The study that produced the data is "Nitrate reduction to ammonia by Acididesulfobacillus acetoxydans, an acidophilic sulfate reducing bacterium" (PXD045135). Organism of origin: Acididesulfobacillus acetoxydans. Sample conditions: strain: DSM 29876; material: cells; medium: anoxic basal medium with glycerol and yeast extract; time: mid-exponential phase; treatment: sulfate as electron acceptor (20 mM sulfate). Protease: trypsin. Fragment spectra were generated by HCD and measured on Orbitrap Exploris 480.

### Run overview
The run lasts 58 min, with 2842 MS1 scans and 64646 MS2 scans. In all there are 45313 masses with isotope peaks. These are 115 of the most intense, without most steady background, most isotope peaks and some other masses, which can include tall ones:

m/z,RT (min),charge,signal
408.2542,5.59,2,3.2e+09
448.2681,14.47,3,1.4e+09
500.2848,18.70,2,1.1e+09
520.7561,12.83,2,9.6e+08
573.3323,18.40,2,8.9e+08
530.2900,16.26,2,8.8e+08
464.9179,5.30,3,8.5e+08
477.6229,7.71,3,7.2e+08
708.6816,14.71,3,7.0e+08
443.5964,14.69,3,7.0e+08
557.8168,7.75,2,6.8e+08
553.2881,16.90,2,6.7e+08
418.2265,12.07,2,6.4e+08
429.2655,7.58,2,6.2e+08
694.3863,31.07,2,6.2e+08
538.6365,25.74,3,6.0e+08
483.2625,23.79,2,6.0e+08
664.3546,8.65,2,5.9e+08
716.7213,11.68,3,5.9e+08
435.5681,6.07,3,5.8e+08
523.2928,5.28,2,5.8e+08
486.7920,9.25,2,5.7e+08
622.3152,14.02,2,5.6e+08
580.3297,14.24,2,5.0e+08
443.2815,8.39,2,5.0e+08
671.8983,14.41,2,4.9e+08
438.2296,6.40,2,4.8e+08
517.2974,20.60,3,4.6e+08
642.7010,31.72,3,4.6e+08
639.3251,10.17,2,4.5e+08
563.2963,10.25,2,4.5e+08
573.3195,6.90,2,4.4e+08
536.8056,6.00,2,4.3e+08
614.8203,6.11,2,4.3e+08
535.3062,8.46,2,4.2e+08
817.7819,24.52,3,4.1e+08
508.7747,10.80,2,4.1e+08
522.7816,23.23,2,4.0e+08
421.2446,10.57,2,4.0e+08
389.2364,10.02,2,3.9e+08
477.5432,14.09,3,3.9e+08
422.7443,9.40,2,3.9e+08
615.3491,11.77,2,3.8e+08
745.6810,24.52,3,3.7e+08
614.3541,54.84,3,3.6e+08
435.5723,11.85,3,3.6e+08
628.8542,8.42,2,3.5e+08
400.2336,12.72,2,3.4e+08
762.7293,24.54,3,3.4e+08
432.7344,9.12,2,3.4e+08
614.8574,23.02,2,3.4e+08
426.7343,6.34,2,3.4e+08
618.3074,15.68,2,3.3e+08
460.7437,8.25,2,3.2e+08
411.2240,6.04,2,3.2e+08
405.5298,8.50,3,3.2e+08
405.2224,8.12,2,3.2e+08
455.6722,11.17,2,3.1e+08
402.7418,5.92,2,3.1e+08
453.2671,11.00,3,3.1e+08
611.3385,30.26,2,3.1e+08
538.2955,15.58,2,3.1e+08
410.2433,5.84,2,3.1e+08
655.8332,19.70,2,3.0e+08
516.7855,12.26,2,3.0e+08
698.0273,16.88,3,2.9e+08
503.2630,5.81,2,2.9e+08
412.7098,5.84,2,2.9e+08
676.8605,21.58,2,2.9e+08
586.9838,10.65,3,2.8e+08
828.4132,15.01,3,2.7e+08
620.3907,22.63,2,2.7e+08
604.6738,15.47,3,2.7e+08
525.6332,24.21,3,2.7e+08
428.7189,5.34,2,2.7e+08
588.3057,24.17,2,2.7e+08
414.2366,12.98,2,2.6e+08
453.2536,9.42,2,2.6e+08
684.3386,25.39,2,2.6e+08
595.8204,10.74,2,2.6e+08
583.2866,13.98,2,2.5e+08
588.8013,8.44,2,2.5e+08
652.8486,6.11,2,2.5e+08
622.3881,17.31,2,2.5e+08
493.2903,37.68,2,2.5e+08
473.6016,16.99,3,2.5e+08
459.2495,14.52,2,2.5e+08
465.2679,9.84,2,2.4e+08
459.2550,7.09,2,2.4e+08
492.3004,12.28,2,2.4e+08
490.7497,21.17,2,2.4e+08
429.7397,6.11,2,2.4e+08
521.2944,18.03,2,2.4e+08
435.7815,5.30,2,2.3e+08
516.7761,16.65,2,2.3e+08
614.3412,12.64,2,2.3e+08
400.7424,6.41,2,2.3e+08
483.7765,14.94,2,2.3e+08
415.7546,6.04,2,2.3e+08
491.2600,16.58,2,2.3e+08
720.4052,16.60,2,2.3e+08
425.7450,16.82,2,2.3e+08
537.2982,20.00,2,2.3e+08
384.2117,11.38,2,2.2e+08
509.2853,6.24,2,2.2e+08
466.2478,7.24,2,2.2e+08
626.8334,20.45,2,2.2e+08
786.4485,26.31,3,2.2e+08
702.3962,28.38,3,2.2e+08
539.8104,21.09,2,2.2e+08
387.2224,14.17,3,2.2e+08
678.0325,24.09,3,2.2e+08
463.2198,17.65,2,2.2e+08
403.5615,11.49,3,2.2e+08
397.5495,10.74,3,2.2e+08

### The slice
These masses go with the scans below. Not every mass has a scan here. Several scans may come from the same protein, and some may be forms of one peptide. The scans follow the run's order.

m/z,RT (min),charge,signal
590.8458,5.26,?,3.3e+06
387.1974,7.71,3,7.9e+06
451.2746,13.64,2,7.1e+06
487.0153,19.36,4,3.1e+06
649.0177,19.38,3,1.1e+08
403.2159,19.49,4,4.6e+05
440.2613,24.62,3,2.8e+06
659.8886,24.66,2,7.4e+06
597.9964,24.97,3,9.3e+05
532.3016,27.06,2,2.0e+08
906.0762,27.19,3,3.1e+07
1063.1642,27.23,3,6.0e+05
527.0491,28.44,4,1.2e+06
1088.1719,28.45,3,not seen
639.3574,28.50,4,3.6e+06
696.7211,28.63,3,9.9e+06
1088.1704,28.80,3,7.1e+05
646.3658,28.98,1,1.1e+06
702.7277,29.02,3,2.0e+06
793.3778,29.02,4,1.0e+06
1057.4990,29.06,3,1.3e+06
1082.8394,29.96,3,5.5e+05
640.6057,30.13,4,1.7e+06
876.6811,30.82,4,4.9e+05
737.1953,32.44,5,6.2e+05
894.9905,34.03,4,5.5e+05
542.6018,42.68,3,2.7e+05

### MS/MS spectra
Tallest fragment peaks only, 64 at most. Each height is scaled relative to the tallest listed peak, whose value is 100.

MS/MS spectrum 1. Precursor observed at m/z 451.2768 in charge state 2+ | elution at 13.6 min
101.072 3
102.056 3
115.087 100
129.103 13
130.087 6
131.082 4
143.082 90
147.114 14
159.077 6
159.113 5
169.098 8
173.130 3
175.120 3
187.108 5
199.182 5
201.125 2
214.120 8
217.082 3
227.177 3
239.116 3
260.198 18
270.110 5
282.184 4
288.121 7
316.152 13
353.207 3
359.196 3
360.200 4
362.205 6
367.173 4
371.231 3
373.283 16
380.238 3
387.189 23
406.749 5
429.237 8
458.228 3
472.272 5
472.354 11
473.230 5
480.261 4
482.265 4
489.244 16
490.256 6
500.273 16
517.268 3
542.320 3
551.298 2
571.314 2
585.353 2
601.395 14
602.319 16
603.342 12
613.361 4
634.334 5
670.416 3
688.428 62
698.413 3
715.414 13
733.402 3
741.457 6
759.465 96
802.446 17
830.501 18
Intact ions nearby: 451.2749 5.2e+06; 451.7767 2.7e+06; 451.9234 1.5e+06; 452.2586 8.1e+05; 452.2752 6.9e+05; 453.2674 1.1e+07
Fragment assignments:
- a2, 115.087
- y7, 759.465
- b2, 143.082
- y6, 688.428
- internal-ASEV, 387.189
- y2, 260.198
- y8, 830.501
- y3, 373.283
- y1, 147.114
- y5, 601.395
- y1-H2O, 129.103
- internal-SEV, 316.152
- y4, 472.354
- internal-SEVI, 429.237
- b3, 214.120
- internal-ASE, 288.121
- y1-NH3, 130.087
- y7-H2O, 741.457
- internal-AS, 159.077
- internal-IL-CO, 199.182
- internal-ASE-H2O, 270.110
- y8-H2O^2+, 406.749
- internal-AS-CO, 131.082
- internal-SE, 217.082
- internal-IL, 227.177
- immonium E, 102.056
- y7^2+, 380.238
- y6-H2O, 670.416
- y7-H2O^2+, 371.231
Interpretation: AAASEVILK, 99%
From: CoB--CoM heterodisulfide reductase 1 iron-sulfur subunit A (DEACI_0457, A0A8S0W1S7)
Another precursor seems to contribute: VSLIEQGR, 2+, precursor 451.26. Ions: y1 175.120, b2 187.108, y3 360.200, y4 489.244, b5 542.320, y6 715.414, y7 802.446

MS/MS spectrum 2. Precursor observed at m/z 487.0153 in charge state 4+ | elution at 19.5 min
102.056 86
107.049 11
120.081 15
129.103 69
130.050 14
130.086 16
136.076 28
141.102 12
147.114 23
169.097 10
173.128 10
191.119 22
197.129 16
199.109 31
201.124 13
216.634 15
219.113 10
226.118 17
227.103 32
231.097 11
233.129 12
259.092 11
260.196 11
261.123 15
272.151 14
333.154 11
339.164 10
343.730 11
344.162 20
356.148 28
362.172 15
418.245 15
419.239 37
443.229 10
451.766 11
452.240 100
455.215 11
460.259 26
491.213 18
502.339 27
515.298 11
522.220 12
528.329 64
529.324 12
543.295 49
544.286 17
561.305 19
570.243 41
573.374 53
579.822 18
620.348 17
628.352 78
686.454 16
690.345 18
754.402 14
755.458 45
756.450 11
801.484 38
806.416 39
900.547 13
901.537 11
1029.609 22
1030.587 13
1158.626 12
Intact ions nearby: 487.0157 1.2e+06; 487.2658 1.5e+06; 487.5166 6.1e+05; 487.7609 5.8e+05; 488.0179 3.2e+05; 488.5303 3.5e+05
Fragment assignments:
- immonium E, 102.056
- y11^2+, 628.352
- y1-H2O, 129.103
- y5, 573.374
- b5-H2O, 543.295
- internal-PEEVD, 570.243
- y7, 801.484
- y11^3+, 419.239
- immonium Y, 136.076
- internal-EPE, 356.148
- y4, 502.339
- b4, 460.259
- y1, 147.114
- y9, 1029.609
- internal-PYT-H2O, 344.162
- b5, 561.305
- internal-PYTE, 491.213
- b6, 690.345
- y10^2+, 579.822
- b5-NH3, 544.286
- y6, 686.454
- y1-NH3, 130.086
- internal-PYT, 362.172
- b5-H2O^2+, 272.151
- y8, 900.547
- y10, 1158.626
- y9^2+, 515.298
- y6^2+, 343.730
- y2, 260.196
- internal-PEEV, 455.215
- b4-NH3, 443.229
Interpretation: KAPYTEPEEVDIANKIK, 99%
From: CoB--CoM heterodisulfide reductase 1 iron-sulfur subunit A (DEACI_0457, A0A8S0W1S7)

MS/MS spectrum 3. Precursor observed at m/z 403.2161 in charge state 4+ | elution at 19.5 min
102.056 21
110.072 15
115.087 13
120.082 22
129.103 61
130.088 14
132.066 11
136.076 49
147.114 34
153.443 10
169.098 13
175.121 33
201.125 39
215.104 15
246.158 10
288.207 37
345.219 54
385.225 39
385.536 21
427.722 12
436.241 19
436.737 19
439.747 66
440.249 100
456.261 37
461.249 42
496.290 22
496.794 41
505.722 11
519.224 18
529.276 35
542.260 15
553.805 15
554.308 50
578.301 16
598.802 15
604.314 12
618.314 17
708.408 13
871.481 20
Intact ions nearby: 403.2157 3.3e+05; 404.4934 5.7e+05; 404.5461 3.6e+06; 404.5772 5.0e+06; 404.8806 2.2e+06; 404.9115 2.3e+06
Fragment assignments:
- y1-H2O, 129.103
- immonium Y, 136.076
- y11^3+, 461.249
- a2, 201.125
- b3, 385.225
- b4, 456.261
- y8^2+, 529.276
- y1, 147.114
- y9^3+, 385.536
- immonium E, 102.056
- y6, 871.481
- y6^2+, 436.241
- y1-NH3, 130.088
- y5, 708.408
- y10-H2O^2+, 604.314
- y6-NH3^2+, 427.722
Interpretation: DLRAPGEYERLYK, 99%
From: CoB--CoM heterodisulfide reductase 1 iron-sulfur subunit A (DEACI_0457, A0A8S0W1S7)

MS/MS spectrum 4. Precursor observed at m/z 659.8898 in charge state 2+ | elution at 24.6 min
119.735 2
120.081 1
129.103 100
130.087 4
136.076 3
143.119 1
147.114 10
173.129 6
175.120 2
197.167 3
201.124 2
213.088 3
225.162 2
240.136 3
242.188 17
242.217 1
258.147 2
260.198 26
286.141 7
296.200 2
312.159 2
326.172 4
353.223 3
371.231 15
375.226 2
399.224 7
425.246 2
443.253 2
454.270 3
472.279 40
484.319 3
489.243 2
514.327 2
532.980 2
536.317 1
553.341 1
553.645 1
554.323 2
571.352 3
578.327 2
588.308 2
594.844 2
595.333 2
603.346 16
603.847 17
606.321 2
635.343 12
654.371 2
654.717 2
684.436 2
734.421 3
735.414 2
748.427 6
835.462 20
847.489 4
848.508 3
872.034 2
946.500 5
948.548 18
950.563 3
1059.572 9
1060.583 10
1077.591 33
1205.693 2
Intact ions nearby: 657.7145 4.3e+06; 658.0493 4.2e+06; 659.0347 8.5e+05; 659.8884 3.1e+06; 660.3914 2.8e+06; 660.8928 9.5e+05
Fragment assignments:
- y1-H2O, 129.103
- y4, 472.279
- y9, 1077.591
- y2, 260.198
- y7, 835.462
- y8, 948.548
- b2, 242.188
- y10^2+ iso1, 603.847
- y10^2+, 603.346
- b3, 371.231
- y5, 635.343
- y1, 147.114
- b9 iso1, 1060.583
- b9, 1059.572
- y6, 748.427
- internal-LS-CO, 173.129
- b7, 847.489
- y1-NH3, 130.087
- internal-PDL, 326.172
- internal-KE-H2O, 240.136
- y4-H2O, 454.270
- b3-H2O, 353.223
- b4, 484.319
- internal-PD, 213.088
- immonium Y, 136.076
- b5, 571.352
- b5-NH3, 554.323
- b6, 684.436
- b2-NH3, 225.162
- internal-KE, 258.147
- y3, 375.226
- y10, 1205.693
- internal-LS, 201.124
- internal-ELSL, 443.253
- b10-NH3^2+, 578.327
- b5-H2O, 553.341
Interpretation: IKELSLYPDLK, 99%
From: CoB--CoM heterodisulfide reductase 1 iron-sulfur subunit A (DEACI_0457, A0A8S0W1S7)

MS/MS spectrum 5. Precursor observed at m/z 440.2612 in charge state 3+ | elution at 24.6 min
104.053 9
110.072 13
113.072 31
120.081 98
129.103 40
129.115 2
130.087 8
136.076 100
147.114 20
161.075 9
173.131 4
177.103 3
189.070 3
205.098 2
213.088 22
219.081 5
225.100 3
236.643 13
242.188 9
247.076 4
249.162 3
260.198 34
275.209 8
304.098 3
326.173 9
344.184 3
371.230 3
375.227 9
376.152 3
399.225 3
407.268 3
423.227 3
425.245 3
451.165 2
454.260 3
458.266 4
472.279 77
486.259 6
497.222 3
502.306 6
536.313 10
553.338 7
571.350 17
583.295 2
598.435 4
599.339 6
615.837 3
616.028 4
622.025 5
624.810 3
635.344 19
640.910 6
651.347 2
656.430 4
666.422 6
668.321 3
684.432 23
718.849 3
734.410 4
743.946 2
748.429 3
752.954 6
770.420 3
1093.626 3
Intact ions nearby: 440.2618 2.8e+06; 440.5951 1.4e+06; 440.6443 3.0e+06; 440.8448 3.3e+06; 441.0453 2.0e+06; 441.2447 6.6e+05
The same neutral mass as scan 4, in a different charge state and at about the same time. Shared peaks include scan 4's b5, b6, y1, y2, y3, y4, y5 and y6.
Fragment assignments:
- immonium Y, 136.076
- y4, 472.279
- y1-H2O, 129.103
- y2, 260.198
- b6, 684.432
- internal-PD, 213.088
- y1, 147.114
- y5, 635.344
- b5, 571.350
- y4^2+, 236.643
- b2, 242.188
- y3, 375.227
- internal-PDL, 326.173
- y1-NH3, 130.087
- b5-H2O, 553.338
- b6-H2O, 666.422
- internal-KELS, 458.266
- y6, 748.429
- internal-YPD, 376.152
- b3, 371.230
Interpretation: IKELSLYPDLK, 99%
From: CoB--CoM heterodisulfide reductase 1 iron-sulfur subunit A (DEACI_0457, A0A8S0W1S7)

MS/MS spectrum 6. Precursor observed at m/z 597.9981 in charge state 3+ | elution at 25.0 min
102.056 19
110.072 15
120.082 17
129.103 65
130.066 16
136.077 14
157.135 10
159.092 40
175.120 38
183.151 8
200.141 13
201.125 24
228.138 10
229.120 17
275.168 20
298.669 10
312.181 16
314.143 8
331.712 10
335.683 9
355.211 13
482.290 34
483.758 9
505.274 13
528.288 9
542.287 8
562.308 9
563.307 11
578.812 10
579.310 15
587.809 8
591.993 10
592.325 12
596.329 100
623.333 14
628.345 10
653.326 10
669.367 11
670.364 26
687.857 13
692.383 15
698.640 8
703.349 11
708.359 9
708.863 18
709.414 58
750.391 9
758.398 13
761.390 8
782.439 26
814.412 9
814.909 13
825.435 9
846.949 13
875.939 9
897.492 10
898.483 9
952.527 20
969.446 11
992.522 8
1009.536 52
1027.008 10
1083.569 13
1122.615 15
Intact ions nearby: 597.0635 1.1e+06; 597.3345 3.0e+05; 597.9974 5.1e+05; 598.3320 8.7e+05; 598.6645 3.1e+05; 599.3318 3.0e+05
Fragment assignments:
- y5, 596.329
- y6, 709.414
- y9, 1009.536
- immonium W, 159.092
- y1, 175.120
- y4, 482.290
- y14^2+, 782.439
- b6, 670.364
- a2, 201.125
- y8, 952.527
- immonium E, 102.056
- b2, 229.120
- y2, 312.181
- y10, 1122.615
- y5-NH3, 579.310
- y6-NH3, 692.383
- immonium H, 110.072
- y9^2+, 505.274
- internal-LN-CO, 200.141
- y15^2+, 846.949
- y6^2+, 355.211
- b10, 1083.569
- precursor-NH3^3+, 592.325
- internal-LN, 228.138
- b9, 897.492
- b6-NH3, 653.326
- precursor-H2O^3+, 591.993
- y5^2+, 298.669
- b6^2+, 335.683
- y9-NH3, 992.522
- b10^2+, 542.287
Interpretation: VEKNQALGGWLNGLHR, 99%
From: CoB--CoM heterodisulfide reductase 1 iron-sulfur subunit A (DEACI_0457, A0A8S0W1S7)

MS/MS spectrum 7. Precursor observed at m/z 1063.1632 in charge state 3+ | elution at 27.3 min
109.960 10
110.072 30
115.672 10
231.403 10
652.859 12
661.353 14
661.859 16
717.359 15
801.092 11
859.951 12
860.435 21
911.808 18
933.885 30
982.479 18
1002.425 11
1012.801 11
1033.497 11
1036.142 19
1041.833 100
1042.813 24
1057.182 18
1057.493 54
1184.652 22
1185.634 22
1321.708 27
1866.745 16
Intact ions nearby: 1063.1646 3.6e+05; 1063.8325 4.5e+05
Fragment assignments:
- precursor-CH4SO^3+, 1041.833
- precursor-NH3^3+, 1057.493
- y16^2+, 933.885
- immonium H, 110.072
- b11, 1321.708
- b10, 1184.652
- b15^2+, 860.435
- b17^2+, 982.479
- y16, 1866.745
- b11^2+ iso1, 661.859
- y6, 717.359
- b11^2+, 661.353
- b11-NH3^2+, 652.859
- y17^2+, 1002.425
Interpretation: ANIRELVTWTHPAN[+0.9840]DEDTQM[+15.9949]MAEDNLR, 30% / ANIRELVTWTHPAN[+0.9840]DEDTQMM[+15.9949]AEDNLR, 25% / something unlisted, 45%
From: CoB--CoM heterodisulfide reductase 1 iron-sulfur subunit A (DEACI_0457, A0A8S0W1S7), if the peptide is right

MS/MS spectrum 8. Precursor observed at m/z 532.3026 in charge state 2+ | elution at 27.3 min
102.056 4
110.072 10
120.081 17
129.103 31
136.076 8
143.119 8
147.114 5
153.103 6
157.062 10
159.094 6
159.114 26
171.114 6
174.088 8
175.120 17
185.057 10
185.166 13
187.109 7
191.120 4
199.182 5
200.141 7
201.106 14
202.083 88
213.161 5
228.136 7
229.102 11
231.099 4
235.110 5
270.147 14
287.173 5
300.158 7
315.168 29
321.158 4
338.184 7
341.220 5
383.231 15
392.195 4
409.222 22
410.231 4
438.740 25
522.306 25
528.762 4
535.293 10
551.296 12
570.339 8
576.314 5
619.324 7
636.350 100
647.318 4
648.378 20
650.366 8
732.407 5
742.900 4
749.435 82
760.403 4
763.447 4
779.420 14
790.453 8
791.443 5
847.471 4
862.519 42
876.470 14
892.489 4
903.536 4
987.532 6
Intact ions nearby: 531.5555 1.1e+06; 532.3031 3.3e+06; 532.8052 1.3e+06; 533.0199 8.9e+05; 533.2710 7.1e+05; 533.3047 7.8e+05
Fragment assignments:
- y5, 636.350
- b2, 202.083
- y6, 749.435
- y7, 862.519
- b3, 315.168
- y4, 522.306
- y3, 409.222
- y1, 175.120
- b2-NH3, 185.057
- immonium Y, 136.076
- a2, 174.088
- y5-NH3, 619.324
- internal-NL-CO, 200.141
- internal-NL, 228.136
- y2, 338.184
- internal-NLL, 341.220
- internal-AY, 235.110
- a3, 287.173
- y6-NH3, 732.407
- y3-NH3, 392.195
- y2-NH3, 321.158
Interpretation: SNLLNLAYR, 99%
From: CoB--CoM heterodisulfide reductase 1 iron-sulfur subunit A (DEACI_0457, A0A8S0W1S7)
Another precursor seems to contribute: GLELVGVGYR, 2+, precursor 531.80. Ions: b2 171.114, b3 300.158, y5 551.296, y6 650.366, y7 763.447, y8 892.489

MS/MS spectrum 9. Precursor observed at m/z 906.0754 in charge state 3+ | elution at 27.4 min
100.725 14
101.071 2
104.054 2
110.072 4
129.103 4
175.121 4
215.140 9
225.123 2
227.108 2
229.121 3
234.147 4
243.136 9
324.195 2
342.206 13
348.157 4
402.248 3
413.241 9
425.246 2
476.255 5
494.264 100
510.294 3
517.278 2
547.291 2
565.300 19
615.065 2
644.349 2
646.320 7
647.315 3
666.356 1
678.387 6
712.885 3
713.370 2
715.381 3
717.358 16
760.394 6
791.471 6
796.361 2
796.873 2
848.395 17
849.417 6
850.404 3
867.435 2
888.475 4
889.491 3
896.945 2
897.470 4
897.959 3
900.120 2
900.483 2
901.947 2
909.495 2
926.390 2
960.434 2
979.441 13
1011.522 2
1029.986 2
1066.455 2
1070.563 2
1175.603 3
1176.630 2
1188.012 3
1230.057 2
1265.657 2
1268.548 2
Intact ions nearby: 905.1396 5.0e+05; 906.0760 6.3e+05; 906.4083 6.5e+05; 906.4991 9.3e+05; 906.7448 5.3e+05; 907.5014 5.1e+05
Fragment assignments:
- y7, 848.395
- y6, 717.358
- b3, 342.206
- y8, 979.441
- a2, 215.140
- b2, 243.136
- y5, 646.320
- y1, 175.121
- immonium H, 110.072
- y20^2+, 1188.012
- y3, 402.248
- b16-NH3^2+, 926.390
- b4-H2O, 425.246
- b7, 867.435
- y4, 517.278
- immonium Q, 101.071
- b14-H2O^2+, 796.361
- b3-H2O, 324.195
- immonium M, 104.054
- b2-H2O, 225.123
Interpretation: ELVTWTHPANDEDTQMMAEDNLR, 90%
From: CoB--CoM heterodisulfide reductase 1 iron-sulfur subunit A (DEACI_0457, A0A8S0W1S7)

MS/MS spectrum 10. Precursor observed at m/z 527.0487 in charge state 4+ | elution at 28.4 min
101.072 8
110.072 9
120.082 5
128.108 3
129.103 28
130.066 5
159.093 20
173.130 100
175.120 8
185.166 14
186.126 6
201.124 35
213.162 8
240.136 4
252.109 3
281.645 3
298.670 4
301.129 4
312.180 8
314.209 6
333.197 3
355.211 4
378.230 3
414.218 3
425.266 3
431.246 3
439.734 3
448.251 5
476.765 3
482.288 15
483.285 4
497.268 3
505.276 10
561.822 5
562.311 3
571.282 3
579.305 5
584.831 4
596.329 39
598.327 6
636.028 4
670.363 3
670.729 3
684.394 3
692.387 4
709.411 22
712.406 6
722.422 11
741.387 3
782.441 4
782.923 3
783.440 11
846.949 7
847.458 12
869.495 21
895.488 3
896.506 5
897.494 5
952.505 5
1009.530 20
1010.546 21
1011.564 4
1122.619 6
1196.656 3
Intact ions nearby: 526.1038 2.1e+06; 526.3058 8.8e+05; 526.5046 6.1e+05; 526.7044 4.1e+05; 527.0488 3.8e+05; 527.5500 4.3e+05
Compared with scan 6, the neutral mass is about 313.19 Da heavier. Recurring here: that scan's y6, y6^2+, y8, y9, y9^2+, y10, y14^2+ and y15^2+.
Fragment assignments:
- a2, 173.130
- y5, 596.329
- b2, 201.124
- y6, 709.411
- y9, 1009.530
- immonium W, 159.093
- y4, 482.288
- internal-VL-CO, 185.166
- y15^2+ iso1, 847.458
- y9^2+, 505.276
- immonium H, 110.072
- immonium Q, 101.072
- y2, 312.180
- y1, 175.120
- internal-VL, 213.162
- y15^2+, 846.949
- y10, 1122.619
- b3, 314.209
- y8, 952.505
- b17^2+, 897.494
- y16^2+, 896.506
- y10^2+, 561.822
- y7^2+, 448.251
- y5-NH3, 579.305
- y5^2+, 298.670
- internal-GGW, 301.129
- y6^2+, 355.211
- b9-H2O^2+, 483.285
- y6-NH3, 692.387
- y14^2+, 782.441
- y7, 895.488
- internal-WLN, 414.218
- y3, 425.266
- y8^2+, 476.765
- y7-NH3^2+, 439.734
Interpretation: TVLVEKNQALGGWLNGLHR, 99%
From: CoB--CoM heterodisulfide reductase 1 iron-sulfur subunit A (DEACI_0457, A0A8S0W1S7)

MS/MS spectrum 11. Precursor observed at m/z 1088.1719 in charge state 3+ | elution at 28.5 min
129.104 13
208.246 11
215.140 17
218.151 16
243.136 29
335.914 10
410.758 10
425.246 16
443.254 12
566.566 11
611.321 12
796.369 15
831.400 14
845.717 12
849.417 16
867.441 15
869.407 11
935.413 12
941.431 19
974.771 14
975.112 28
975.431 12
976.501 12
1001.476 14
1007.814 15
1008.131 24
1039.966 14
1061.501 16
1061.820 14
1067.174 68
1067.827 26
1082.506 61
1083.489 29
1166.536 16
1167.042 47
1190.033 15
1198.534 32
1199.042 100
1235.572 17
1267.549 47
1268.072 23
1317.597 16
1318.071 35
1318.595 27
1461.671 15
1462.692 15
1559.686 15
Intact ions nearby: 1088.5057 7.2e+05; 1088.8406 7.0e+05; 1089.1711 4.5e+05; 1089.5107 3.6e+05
Fragment assignments:
- precursor-NH3^3+, 1082.506
- y21^2+, 1198.534
- b2, 243.136
- a2, 215.140
- y23^2+, 1317.597
- b7-H2O, 849.417
- y2, 218.151
- b4-H2O, 425.246
- y21-CH4SO^2+, 1166.536
- b7, 867.441
- b14-H2O^2+, 796.369
- y21-NH3^2+, 1190.033
- y1-H2O, 129.104
- b4, 443.254
- b5-H2O, 611.321
- y15-NH3^2+, 869.407
Interpretation: ELVTWTHPANDEDTQMM[+15.9949]AEDNLRMSLAK, 25% / ELVTWTHPANDEDTQM[+15.9949]MAEDNLRMSLAK, 20% / ELVTWTHPANDEDTQMMAEDNLRM[+15.9949]SLAK, 10% / something unlisted, 45%
From: CoB--CoM heterodisulfide reductase 1 iron-sulfur subunit A (DEACI_0457, A0A8S0W1S7), if the peptide is right

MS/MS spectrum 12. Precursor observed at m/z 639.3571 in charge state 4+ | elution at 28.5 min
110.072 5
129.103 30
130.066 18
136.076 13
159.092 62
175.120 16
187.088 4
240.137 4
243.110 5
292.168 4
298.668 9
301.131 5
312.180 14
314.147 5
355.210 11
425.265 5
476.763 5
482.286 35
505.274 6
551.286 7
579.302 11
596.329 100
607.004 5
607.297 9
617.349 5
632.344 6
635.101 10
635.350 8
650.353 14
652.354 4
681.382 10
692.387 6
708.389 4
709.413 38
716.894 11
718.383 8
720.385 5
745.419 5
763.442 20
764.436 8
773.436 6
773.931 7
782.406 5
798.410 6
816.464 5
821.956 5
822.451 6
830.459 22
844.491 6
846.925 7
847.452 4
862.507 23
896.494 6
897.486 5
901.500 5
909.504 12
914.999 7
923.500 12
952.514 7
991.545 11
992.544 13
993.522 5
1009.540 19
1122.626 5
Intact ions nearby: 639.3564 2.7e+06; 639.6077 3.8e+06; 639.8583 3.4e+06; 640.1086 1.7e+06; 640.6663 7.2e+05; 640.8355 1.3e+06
Compared with scan 10, the neutral mass is about 449.23 Da heavier. Recurring here: scan 10's y6, y6^2+, y8, y8^2+, y9, y9^2+, y10 and y16^2+. Moved by the same mass: scan 10's b2 to 650.353 (b6 here), b3 to 763.442 (b7 here).
Fragment assignments:
- y5, 596.329
- immonium W, 159.092
- y6, 709.413
- y4, 482.286
- b8, 862.507
- b16^2+, 830.459
- b7, 763.442
- y9, 1009.540
- y1, 175.120
- b6, 650.353
- y2, 312.180
- immonium Y, 136.076
- b9 iso1, 992.544
- b17^2+, 923.500
- y5-NH3, 579.302
- y6^2+, 355.210
- b13^2+, 716.894
- b9, 991.545
- precursor-NH3^4+, 635.101
- b12^2+, 681.382
- y5^2+, 298.668
- b14-H2O^2+, 764.436
- precursor-NH3^4+ iso1, 635.350
- y13^2+, 718.383
- b5, 551.286
- y8, 952.514
- b17-NH3^2+, 914.999
- b14^2+ iso1, 773.931
- y9^2+, 505.274
- y16^2+, 896.494
- b16-NH3^2+ iso1, 822.451
- y6-NH3, 692.387
- b6-H2O, 632.344
- b8-H2O, 844.491
- b14^2+, 773.436
- y3, 425.265
- immonium H, 110.072
- internal-NQ, 243.110
- internal-NQA, 314.147
- b7-H2O, 745.419
- internal-GGW, 301.131
- b16-NH3^2+, 821.956
- y8^2+, 476.763
- b11^2+, 617.349
- y10, 1122.626
- internal-YK, 292.168
- b13-NH3^2+, 708.389
Interpretation: TGYKTVLVEKNQALGGWLNGLHR, 99%
From: CoB--CoM heterodisulfide reductase 1 iron-sulfur subunit A (DEACI_0457, A0A8S0W1S7)

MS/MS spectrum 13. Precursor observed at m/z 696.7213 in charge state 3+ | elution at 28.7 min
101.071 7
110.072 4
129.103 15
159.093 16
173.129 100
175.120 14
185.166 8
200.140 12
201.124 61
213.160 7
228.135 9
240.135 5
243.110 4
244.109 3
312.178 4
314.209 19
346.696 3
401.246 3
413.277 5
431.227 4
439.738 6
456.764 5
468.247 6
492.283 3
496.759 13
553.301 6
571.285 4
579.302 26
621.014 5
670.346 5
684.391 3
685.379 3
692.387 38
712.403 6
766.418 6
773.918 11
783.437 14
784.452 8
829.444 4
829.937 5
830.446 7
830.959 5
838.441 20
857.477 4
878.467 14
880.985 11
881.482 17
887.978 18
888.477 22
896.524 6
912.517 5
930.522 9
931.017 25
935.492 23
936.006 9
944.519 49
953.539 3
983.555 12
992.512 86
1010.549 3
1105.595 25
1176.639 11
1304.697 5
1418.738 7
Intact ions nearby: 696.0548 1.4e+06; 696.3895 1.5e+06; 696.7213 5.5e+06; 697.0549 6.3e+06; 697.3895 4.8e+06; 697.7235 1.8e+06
Compared with scan 10, this peptide measures about 17.02 Da lighter. Recurring here: scan 10's b2, b3, y1 and y2. Shifted by that mass, divided by the ion's charge: that scan's y5 to 579.302, y6 to 692.387, y6^2+ to 346.696, y7 to 878.467, y7^2+ to 439.738.
Fragment assignments:
- a2, 173.129
- y9, 992.512
- b2, 201.124
- y17^2+, 944.519
- y6, 692.387
- y5, 579.302
- y10, 1105.595
- y8, 935.492
- y16^2+ iso1, 888.477
- y15^2+, 838.441
- b3, 314.209
- y16^2+, 887.978
- immonium W, 159.093
- y7, 878.467
- y1, 175.120
- y9^2+, 496.759
- b9, 983.555
- y11, 1176.639
- y14^2+, 773.918
- y17-NH3^2+, 936.006
- internal-LGG, 228.135
- internal-VL-CO, 185.166
- b7, 784.452
- y13, 1418.738
- immonium Q, 101.071
- internal-VL, 213.160
- y7^2+, 439.738
- y8^2+, 468.247
- y10^2+, 553.301
- y12, 1304.697
- b4, 413.277
- b8, 912.517
- b8^2+, 456.764
- immonium H, 110.072
- internal-NQ, 243.110
- y2, 312.178
- y15-H2O^2+, 829.444
- y7-NH3^2+, 431.227
- b9^2+, 492.283
- y6^2+, 346.696
- internal-GW, 244.109
Interpretation: TVLVEKNQALGGWLN[-17.0265]GLHR, 70% / something unlisted, 30%
From: CoB--CoM heterodisulfide reductase 1 iron-sulfur subunit A (DEACI_0457, A0A8S0W1S7), if the peptide is right

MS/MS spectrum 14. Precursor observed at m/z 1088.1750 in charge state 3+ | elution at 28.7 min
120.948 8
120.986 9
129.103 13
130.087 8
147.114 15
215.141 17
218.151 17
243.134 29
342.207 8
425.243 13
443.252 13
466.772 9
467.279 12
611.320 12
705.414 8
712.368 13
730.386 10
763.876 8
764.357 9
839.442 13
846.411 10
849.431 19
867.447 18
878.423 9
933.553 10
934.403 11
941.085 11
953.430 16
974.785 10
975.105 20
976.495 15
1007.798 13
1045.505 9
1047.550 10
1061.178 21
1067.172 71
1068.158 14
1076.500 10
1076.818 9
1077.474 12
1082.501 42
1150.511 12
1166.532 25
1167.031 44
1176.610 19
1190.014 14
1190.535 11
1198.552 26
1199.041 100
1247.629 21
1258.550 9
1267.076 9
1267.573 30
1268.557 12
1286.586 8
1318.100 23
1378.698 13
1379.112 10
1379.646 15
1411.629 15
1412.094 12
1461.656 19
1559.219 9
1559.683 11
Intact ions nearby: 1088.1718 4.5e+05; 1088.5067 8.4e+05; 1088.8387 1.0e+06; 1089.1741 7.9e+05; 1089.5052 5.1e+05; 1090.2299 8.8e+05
Relative to scan 9, the neutral mass is about 546.30 Da heavier. Shared peaks include that scan's b2, b3 and b7.
Fragment assignments:
- precursor-NH3^3+, 1082.501
- b2, 243.134
- y21^2+, 1198.552
- y11, 1247.629
- b7-H2O, 849.431
- y10, 1176.610
- b7, 867.447
- y2, 218.151
- a2, 215.141
- y1, 147.114
- y21-NH3^2+, 1190.014
- a7, 839.442
- b4, 443.252
- y1-H2O, 129.103
- y12, 1378.698
- b4-H2O, 425.243
- b6-H2O, 712.368
- b5-H2O, 611.320
- b16-NH3^2+, 934.403
- y9, 1047.550
- b6, 730.386
- y22-NH3^2+, 1258.550
- y8^2+, 466.772
- y22^2+, 1267.076
- y6, 705.414
- y1-NH3, 130.087
- b3, 342.207
Interpretation: ELVTWTHPANDEDTQM[+15.9949]MAEDNLRMSLAK, 85% / ELVTWTHPANDEDTQMM[+15.9949]AEDNLRMSLAK, 5%
From: CoB--CoM heterodisulfide reductase 1 iron-sulfur subunit A (DEACI_0457, A0A8S0W1S7)

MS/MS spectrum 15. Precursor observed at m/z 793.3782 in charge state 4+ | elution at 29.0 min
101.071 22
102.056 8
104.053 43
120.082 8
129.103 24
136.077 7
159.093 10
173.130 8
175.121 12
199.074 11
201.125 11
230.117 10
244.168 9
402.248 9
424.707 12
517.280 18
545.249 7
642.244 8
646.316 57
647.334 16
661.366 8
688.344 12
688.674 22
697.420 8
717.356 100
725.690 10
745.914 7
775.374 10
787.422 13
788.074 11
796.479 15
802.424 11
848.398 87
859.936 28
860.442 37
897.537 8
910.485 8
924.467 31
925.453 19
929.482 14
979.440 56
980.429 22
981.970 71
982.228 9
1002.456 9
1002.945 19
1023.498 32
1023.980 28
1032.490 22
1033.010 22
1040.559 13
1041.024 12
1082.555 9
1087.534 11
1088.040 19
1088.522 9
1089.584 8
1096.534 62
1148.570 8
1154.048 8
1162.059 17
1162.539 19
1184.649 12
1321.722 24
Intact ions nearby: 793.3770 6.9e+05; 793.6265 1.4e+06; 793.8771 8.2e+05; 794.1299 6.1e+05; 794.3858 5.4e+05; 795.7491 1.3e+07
Compared with scan 9, the neutral mass is about 454.28 Da heavier. The peaks in common include scan 9's y1, y3, y4, y5, y6, y7 and y8. Shifted by that mass: scan 9's b3 to 796.479 (b7 here), b7 to 1321.722 (b11 here).
Fragment assignments:
- y6, 717.356
- y7, 848.398
- b17^2+, 981.970
- b19^2+, 1096.534
- y5, 646.316
- y8, 979.440
- immonium M, 104.053
- b15^2+ iso1, 860.442
- b18-H2O^2+, 1023.498
- b16^2+, 924.467
- b18-NH3^2+, 1023.980
- b15^2+, 859.936
- b11, 1321.722
- immonium Q, 101.071
- b18^3+, 688.674
- b18^2+, 1032.490
- b19-H2O^2+ iso1, 1088.040
- y4, 517.280
- b20^2+, 1162.059
- b7, 796.479
- y1, 175.121
- b10, 1184.649
- y7^2+, 424.707
- b19-H2O^2+, 1087.534
- b14^2+, 802.424
- internal-VT, 201.125
- internal-TQ, 230.117
- immonium W, 159.093
- y3, 402.248
- internal-PANDED, 642.244
- b8, 897.537
- internal-VT-CO, 173.130
- immonium E, 102.056
- b11^2+, 661.366
- y9-H2O^2+, 545.249
Interpretation: ANIRELVTWTHPANDEDTQMMAEDNLR, 99%
From: CoB--CoM heterodisulfide reductase 1 iron-sulfur subunit A (DEACI_0457, A0A8S0W1S7)

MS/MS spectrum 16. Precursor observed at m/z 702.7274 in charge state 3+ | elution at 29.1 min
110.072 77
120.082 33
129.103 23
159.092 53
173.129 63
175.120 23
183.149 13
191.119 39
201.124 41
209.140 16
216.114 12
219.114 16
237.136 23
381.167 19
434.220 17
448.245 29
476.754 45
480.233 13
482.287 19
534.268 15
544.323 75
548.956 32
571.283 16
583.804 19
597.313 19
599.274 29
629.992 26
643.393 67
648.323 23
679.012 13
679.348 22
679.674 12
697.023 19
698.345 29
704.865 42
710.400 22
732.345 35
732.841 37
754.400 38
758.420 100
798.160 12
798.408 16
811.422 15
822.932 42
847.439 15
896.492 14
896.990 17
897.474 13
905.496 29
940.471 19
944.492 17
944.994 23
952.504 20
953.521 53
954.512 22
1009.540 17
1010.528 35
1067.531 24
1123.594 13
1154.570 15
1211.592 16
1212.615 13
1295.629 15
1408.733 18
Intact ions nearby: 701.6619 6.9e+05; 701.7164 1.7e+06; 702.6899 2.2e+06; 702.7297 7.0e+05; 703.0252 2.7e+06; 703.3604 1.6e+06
Compared with scan 10, this peptide measures about 0.99 Da heavier. Recurring here: that scan's b2, y1 and y4. Shifted by that mass: that scan's y5 to 597.313, y6 to 710.400, y7 to 896.492, y9 to 1010.528, y10 to 1123.594.
Fragment assignments:
- immonium H, 110.072
- a2, 173.129
- y17^2+, 953.521
- immonium W, 159.092
- b2, 201.124
- y9, 1010.528
- b8-NH3^2+, 448.245
- y1, 175.120
- y17-NH3^2+, 944.994
- y6, 710.400
- y4, 482.287
- y5, 597.313
- y16^2+, 896.990
- y15^2+, 847.439
- y7, 896.492
- y10, 1123.594
Interpretation: TVLVEKNQALGGWLN[+0.9840]GLHR, 98%
From: CoB--CoM heterodisulfide reductase 1 iron-sulfur subunit A (DEACI_0457, A0A8S0W1S7)

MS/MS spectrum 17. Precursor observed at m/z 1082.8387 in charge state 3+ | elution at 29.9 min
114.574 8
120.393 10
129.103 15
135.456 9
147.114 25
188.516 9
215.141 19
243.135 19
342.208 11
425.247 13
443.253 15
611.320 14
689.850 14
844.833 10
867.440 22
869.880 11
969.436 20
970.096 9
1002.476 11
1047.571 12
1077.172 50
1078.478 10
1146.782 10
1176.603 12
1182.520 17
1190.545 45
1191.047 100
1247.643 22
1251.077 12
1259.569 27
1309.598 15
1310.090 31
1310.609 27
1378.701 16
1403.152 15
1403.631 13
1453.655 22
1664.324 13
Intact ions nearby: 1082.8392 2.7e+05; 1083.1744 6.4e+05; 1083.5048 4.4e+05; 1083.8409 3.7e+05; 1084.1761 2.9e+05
Against scan 14, the neutral mass is about 16.01 Da lighter. The peaks in common include that scan's b3, b4, b7, y1, y9, y10, y11 and y12. Shifted by that mass, divided by the ion's charge: that scan's y21^2+ to 1190.545.
Fragment assignments:
- y21^2+ iso1, 1191.047
- precursor-NH3^3+, 1077.172
- y21^2+, 1190.545
- y23^2+ iso1, 1310.090
- y1, 147.114
- b7, 867.440
- y11, 1247.643
- b2, 243.135
- a2, 215.141
- y12, 1378.701
- y23^2+, 1309.598
- y1-H2O, 129.103
- b4, 443.253
- b5-H2O, 611.320
- y12^2+, 689.850
- b4-H2O, 425.247
- y9, 1047.571
- y10, 1176.603
- b3, 342.208
Interpretation: ELVTWTHPANDEDTQMMAEDNLRMSLAK, 90%
From: CoB--CoM heterodisulfide reductase 1 iron-sulfur subunit A (DEACI_0457, A0A8S0W1S7)

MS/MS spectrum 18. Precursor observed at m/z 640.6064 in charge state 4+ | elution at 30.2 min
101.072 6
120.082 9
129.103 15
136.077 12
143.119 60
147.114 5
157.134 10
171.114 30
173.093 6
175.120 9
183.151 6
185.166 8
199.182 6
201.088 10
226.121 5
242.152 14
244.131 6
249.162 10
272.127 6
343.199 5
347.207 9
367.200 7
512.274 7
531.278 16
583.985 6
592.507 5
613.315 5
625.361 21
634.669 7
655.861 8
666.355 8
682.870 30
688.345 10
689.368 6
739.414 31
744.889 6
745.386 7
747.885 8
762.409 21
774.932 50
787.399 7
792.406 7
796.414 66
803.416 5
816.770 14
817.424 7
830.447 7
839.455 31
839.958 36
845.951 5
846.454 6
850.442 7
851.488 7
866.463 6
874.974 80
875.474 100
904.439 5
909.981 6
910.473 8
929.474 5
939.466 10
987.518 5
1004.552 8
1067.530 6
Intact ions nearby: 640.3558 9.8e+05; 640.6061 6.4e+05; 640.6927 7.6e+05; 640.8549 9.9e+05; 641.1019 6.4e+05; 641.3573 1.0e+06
Fragment assignments:
- y14^2+, 796.414
- y14^3+, 531.278
- a2, 129.103
- immonium Y, 136.077
- y12^2+, 666.355
- y13^2+, 747.885
- y3, 367.200
- b10-H2O, 851.488
- y14-H2O^2+, 787.399
- b3, 244.131
- y17^2+, 909.981
- y15^2+ iso1, 846.454
- y7, 803.416
- y1, 147.114
- b4, 343.199
- y19-NH3^2+, 987.518
- b3-H2O, 226.121
- y15^2+, 845.951
Interpretation: VGSVILATGAVPYDATKLDHLAYGK, 90%
From: CoB--CoM heterodisulfide reductase 1 iron-sulfur subunit A (DEACI_0457, A0A8S0W1S7)

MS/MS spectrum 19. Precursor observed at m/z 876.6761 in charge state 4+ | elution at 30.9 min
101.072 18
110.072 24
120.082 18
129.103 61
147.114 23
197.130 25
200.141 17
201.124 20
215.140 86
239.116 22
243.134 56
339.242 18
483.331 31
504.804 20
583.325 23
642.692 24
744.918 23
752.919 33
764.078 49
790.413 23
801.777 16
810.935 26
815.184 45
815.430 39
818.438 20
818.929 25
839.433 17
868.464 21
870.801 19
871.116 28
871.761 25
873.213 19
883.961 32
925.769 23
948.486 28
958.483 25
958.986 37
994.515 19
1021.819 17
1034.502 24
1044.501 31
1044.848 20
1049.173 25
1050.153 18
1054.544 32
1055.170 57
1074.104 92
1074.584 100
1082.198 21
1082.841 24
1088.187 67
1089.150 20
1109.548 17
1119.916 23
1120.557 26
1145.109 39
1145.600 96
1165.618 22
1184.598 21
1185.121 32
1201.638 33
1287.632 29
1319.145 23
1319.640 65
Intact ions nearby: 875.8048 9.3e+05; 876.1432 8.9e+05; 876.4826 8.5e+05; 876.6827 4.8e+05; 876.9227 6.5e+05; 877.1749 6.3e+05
Fragment assignments:
- a2, 215.140
- y23^2+ iso1, 1319.640
- y1-H2O, 129.103
- b2, 243.134
- y15^2+, 883.961
- y19^2+, 1120.557
- immonium H, 110.072
- y23^2+, 1319.145
- y13^2+, 744.918
- y1, 147.114
- y14^2+, 818.438
- immonium Q, 101.072
Interpretation: ELVTWTHPANDEDTQMM[+15.9949]AEDNLRMSLAKIK, 30% / ELVTWTHPANDEDTQMMAEDNLRM[+15.9949]SLAKIK, 25% / something unlisted, 45%
From: CoB--CoM heterodisulfide reductase 1 iron-sulfur subunit A (DEACI_0457, A0A8S0W1S7), if the peptide is right

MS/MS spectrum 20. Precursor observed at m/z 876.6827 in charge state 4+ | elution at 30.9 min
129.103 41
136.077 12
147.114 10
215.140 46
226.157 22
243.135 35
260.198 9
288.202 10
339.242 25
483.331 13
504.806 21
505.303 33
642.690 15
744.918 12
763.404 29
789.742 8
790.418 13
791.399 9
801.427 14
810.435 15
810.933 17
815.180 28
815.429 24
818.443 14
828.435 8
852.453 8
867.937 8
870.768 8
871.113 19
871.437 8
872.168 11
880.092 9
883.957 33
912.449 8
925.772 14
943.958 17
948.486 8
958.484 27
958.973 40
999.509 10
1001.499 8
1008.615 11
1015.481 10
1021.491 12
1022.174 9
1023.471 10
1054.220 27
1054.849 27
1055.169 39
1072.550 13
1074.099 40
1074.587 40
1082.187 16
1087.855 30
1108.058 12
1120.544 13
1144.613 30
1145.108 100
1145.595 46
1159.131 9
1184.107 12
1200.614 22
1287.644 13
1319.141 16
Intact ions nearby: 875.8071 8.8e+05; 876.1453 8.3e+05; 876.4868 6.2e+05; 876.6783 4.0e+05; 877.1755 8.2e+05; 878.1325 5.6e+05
Fragment assignments:
- a2, 215.140
- y1-H2O, 129.103
- b2, 243.135
- y15^2+, 883.957
- y28^3+, 1087.855
- y14^2+ iso1, 810.933
- y14^2+, 810.435
- y14-H2O^2+, 801.427
- y19^2+, 1120.544
- y13^2+, 744.918
- precursor-H2O^4+, 872.168
- y1, 147.114
- y2, 260.198
Interpretation: ELVTWTHPANDEDTQM[+15.9949]MAEDNLRMSLAKIK, 50% / ELVTWTHPANDEDTQMM[+15.9949]AEDNLRMSLAKIK, 40%
From: CoB--CoM heterodisulfide reductase 1 iron-sulfur subunit A (DEACI_0457, A0A8S0W1S7)

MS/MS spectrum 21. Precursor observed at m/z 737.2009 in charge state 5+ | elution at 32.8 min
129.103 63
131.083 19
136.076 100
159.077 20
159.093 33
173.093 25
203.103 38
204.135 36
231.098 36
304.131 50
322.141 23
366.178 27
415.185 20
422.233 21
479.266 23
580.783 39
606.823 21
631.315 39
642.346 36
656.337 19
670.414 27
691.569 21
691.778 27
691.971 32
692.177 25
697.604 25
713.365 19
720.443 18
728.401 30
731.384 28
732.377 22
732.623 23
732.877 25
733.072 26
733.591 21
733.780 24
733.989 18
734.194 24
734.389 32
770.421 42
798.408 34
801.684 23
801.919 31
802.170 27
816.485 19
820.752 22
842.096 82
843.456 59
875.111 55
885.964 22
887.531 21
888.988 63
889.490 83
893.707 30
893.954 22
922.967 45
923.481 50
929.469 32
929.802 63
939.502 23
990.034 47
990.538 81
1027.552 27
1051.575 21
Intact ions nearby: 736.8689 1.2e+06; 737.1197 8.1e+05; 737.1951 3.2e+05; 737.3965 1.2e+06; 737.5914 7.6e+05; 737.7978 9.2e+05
Fragment assignments:
- immonium Y, 136.076
- y28^3+, 990.538
- y1-H2O, 129.103
- y22^3+, 770.421
- b10^2+, 580.783
- y2, 204.135
- y13^2+, 642.346
- y7, 728.401
- b3, 366.178
- y10, 1027.552
- precursor-NH3^5+, 733.780
- y18-H2O^2+, 939.502
- b4, 479.266
- b16^2+, 893.954
- precursor-H2O^5+, 733.591
- y32^5+, 691.569
- y12^2+, 606.823
- b6, 713.365
Interpretation: LDHLAYGKFDNVITAQKLEELAGQGEIVRPGDGK, 90%
From: CoB--CoM heterodisulfide reductase 1 iron-sulfur subunit A (DEACI_0457, A0A8S0W1S7)

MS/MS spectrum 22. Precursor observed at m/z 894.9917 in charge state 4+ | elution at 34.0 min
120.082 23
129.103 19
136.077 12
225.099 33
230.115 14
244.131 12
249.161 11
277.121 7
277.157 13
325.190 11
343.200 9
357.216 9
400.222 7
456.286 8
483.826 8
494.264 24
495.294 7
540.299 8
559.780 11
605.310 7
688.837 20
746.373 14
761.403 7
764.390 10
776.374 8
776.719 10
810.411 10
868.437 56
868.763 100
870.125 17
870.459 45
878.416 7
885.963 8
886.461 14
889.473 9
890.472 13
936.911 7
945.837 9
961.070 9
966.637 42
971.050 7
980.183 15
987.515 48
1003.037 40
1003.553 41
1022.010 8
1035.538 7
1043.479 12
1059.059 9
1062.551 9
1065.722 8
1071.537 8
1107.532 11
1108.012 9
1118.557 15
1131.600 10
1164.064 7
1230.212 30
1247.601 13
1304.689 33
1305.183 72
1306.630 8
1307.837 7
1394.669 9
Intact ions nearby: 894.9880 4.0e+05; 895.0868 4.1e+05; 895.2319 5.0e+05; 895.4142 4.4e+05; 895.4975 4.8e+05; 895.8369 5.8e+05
Fragment assignments:
- y23^2+ iso1, 1305.183
- y23^3+ iso1, 870.459
- y23^2+, 1304.689
- immonium F, 120.082
- a2, 129.103
- y23^3+, 870.125
- immonium Y, 136.077
- b3, 244.131
- b4-H2O, 325.190
- b4, 343.200
- y26^3+, 945.837
- b5, 456.286
Interpretation: VGSVILATGAVPYDATKLDHLAYGKFDNVITAQK isolated at M+1, 55% / something unlisted, 45%
From: CoB--CoM heterodisulfide reductase 1 iron-sulfur subunit A (DEACI_0457, A0A8S0W1S7), if the peptide is right

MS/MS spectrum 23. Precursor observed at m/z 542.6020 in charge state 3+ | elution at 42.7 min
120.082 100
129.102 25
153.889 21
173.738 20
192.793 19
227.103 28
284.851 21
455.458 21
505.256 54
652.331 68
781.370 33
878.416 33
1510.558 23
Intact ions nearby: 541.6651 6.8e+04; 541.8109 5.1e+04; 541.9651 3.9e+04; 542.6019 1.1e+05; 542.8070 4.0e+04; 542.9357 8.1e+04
Fragment assignments:
- immonium F, 120.082
- y5, 652.331
- y4, 505.256
- y6, 781.370
- y7, 878.416
- internal-PE, 227.103
Interpretation: VWDLSFPEFAMQR, 90%
From: CoB--CoM heterodisulfide reductase 1 iron-sulfur subunit A (DEACI_0457, A0A8S0W1S7)

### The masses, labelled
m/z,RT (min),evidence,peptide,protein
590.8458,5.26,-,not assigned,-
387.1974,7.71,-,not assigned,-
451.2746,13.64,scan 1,AAASEVILK,CoB--CoM heterodisulfide reductase 1 iron-sulfur subunit A (A0A8S0W1S7)
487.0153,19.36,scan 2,KAPYTEPEEVDIANKIK,CoB--CoM heterodisulfide reductase 1 iron-sulfur subunit A (A0A8S0W1S7)
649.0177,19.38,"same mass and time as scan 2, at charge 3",KAPYTEPEEVDIANKIK,CoB--CoM heterodisulfide reductase 1 iron-sulfur subunit A (A0A8S0W1S7)
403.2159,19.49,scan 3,DLRAPGEYERLYK,CoB--CoM heterodisulfide reductase 1 iron-sulfur subunit A (A0A8S0W1S7)
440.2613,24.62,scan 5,IKELSLYPDLK,CoB--CoM heterodisulfide reductase 1 iron-sulfur subunit A (A0A8S0W1S7)
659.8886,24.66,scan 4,IKELSLYPDLK,CoB--CoM heterodisulfide reductase 1 iron-sulfur subunit A (A0A8S0W1S7)
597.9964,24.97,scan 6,VEKNQALGGWLNGLHR,CoB--CoM heterodisulfide reductase 1 iron-sulfur subunit A (A0A8S0W1S7)
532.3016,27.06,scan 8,SNLLNLAYR,CoB--CoM heterodisulfide reductase 1 iron-sulfur subunit A (A0A8S0W1S7)
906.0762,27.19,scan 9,ELVTWTHPANDEDTQMMAEDNLR,CoB--CoM heterodisulfide reductase 1 iron-sulfur subunit A (A0A8S0W1S7)
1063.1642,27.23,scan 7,ANIRELVTWTHPAN[+0.9840]DEDTQM[+15.9949]MAEDNLR (only a guess),"CoB--CoM heterodisulfide reductase 1 iron-sulfur subunit A (A0A8S0W1S7), if the peptide is right"
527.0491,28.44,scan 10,TVLVEKNQALGGWLNGLHR,CoB--CoM heterodisulfide reductase 1 iron-sulfur subunit A (A0A8S0W1S7)
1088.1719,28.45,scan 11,ELVTWTHPANDEDTQMM[+15.9949]AEDNLRMSLAK (only a guess),"CoB--CoM heterodisulfide reductase 1 iron-sulfur subunit A (A0A8S0W1S7), if the peptide is right"
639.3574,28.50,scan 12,TGYKTVLVEKNQALGGWLNGLHR,CoB--CoM heterodisulfide reductase 1 iron-sulfur subunit A (A0A8S0W1S7)
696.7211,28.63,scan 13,TVLVEKNQALGGWLN[-17.0265]GLHR (uncertain),"CoB--CoM heterodisulfide reductase 1 iron-sulfur subunit A (A0A8S0W1S7), if the peptide is right"
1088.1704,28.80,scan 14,ELVTWTHPANDEDTQM[+15.9949]MAEDNLRMSLAK (site uncertain),CoB--CoM heterodisulfide reductase 1 iron-sulfur subunit A (A0A8S0W1S7)
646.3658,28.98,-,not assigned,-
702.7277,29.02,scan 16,TVLVEKNQALGGWLN[+0.9840]GLHR,CoB--CoM heterodisulfide reductase 1 iron-sulfur subunit A (A0A8S0W1S7)
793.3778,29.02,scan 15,ANIRELVTWTHPANDEDTQMMAEDNLR,CoB--CoM heterodisulfide reductase 1 iron-sulfur subunit A (A0A8S0W1S7)
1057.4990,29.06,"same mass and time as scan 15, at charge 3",ANIRELVTWTHPANDEDTQMMAEDNLR,CoB--CoM heterodisulfide reductase 1 iron-sulfur subunit A (A0A8S0W1S7)
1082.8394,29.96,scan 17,ELVTWTHPANDEDTQMMAEDNLRMSLAK,CoB--CoM heterodisulfide reductase 1 iron-sulfur subunit A (A0A8S0W1S7)
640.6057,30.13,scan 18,VGSVILATGAVPYDATKLDHLAYGK,CoB--CoM heterodisulfide reductase 1 iron-sulfur subunit A (A0A8S0W1S7)
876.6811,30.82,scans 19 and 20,ELVTWTHPANDEDTQM[+15.9949]MAEDNLRMSLAKIK (site uncertain),CoB--CoM heterodisulfide reductase 1 iron-sulfur subunit A (A0A8S0W1S7)
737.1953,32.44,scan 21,LDHLAYGKFDNVITAQKLEELAGQGEIVRPGDGK,CoB--CoM heterodisulfide reductase 1 iron-sulfur subunit A (A0A8S0W1S7)
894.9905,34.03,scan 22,VGSVILATGAVPYDATKLDHLAYGKFDNVITAQK isolated at M+1 (uncertain),"CoB--CoM heterodisulfide reductase 1 iron-sulfur subunit A (A0A8S0W1S7), if the peptide is right"
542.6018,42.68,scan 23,VWDLSFPEFAMQR,CoB--CoM heterodisulfide reductase 1 iron-sulfur subunit A (A0A8S0W1S7)

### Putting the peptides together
- Scans 1, 2, 3, 4, 5, 6, 8, 9, 10, 12, 14, 15, 16, 17, 18, 20, 21 and 23: 15 peptides of CoB--CoM heterodisulfide reductase 1 iron-sulfur subunit A (DEACI_0457, A0A8S0W1S7). These scans cover residues 89-122, 158-180, 185-210, 242-292, 344-356, 430-447 and 519-531 of its 738 residues. Scans 7, 11, 13, 19 and 22 may belong here too.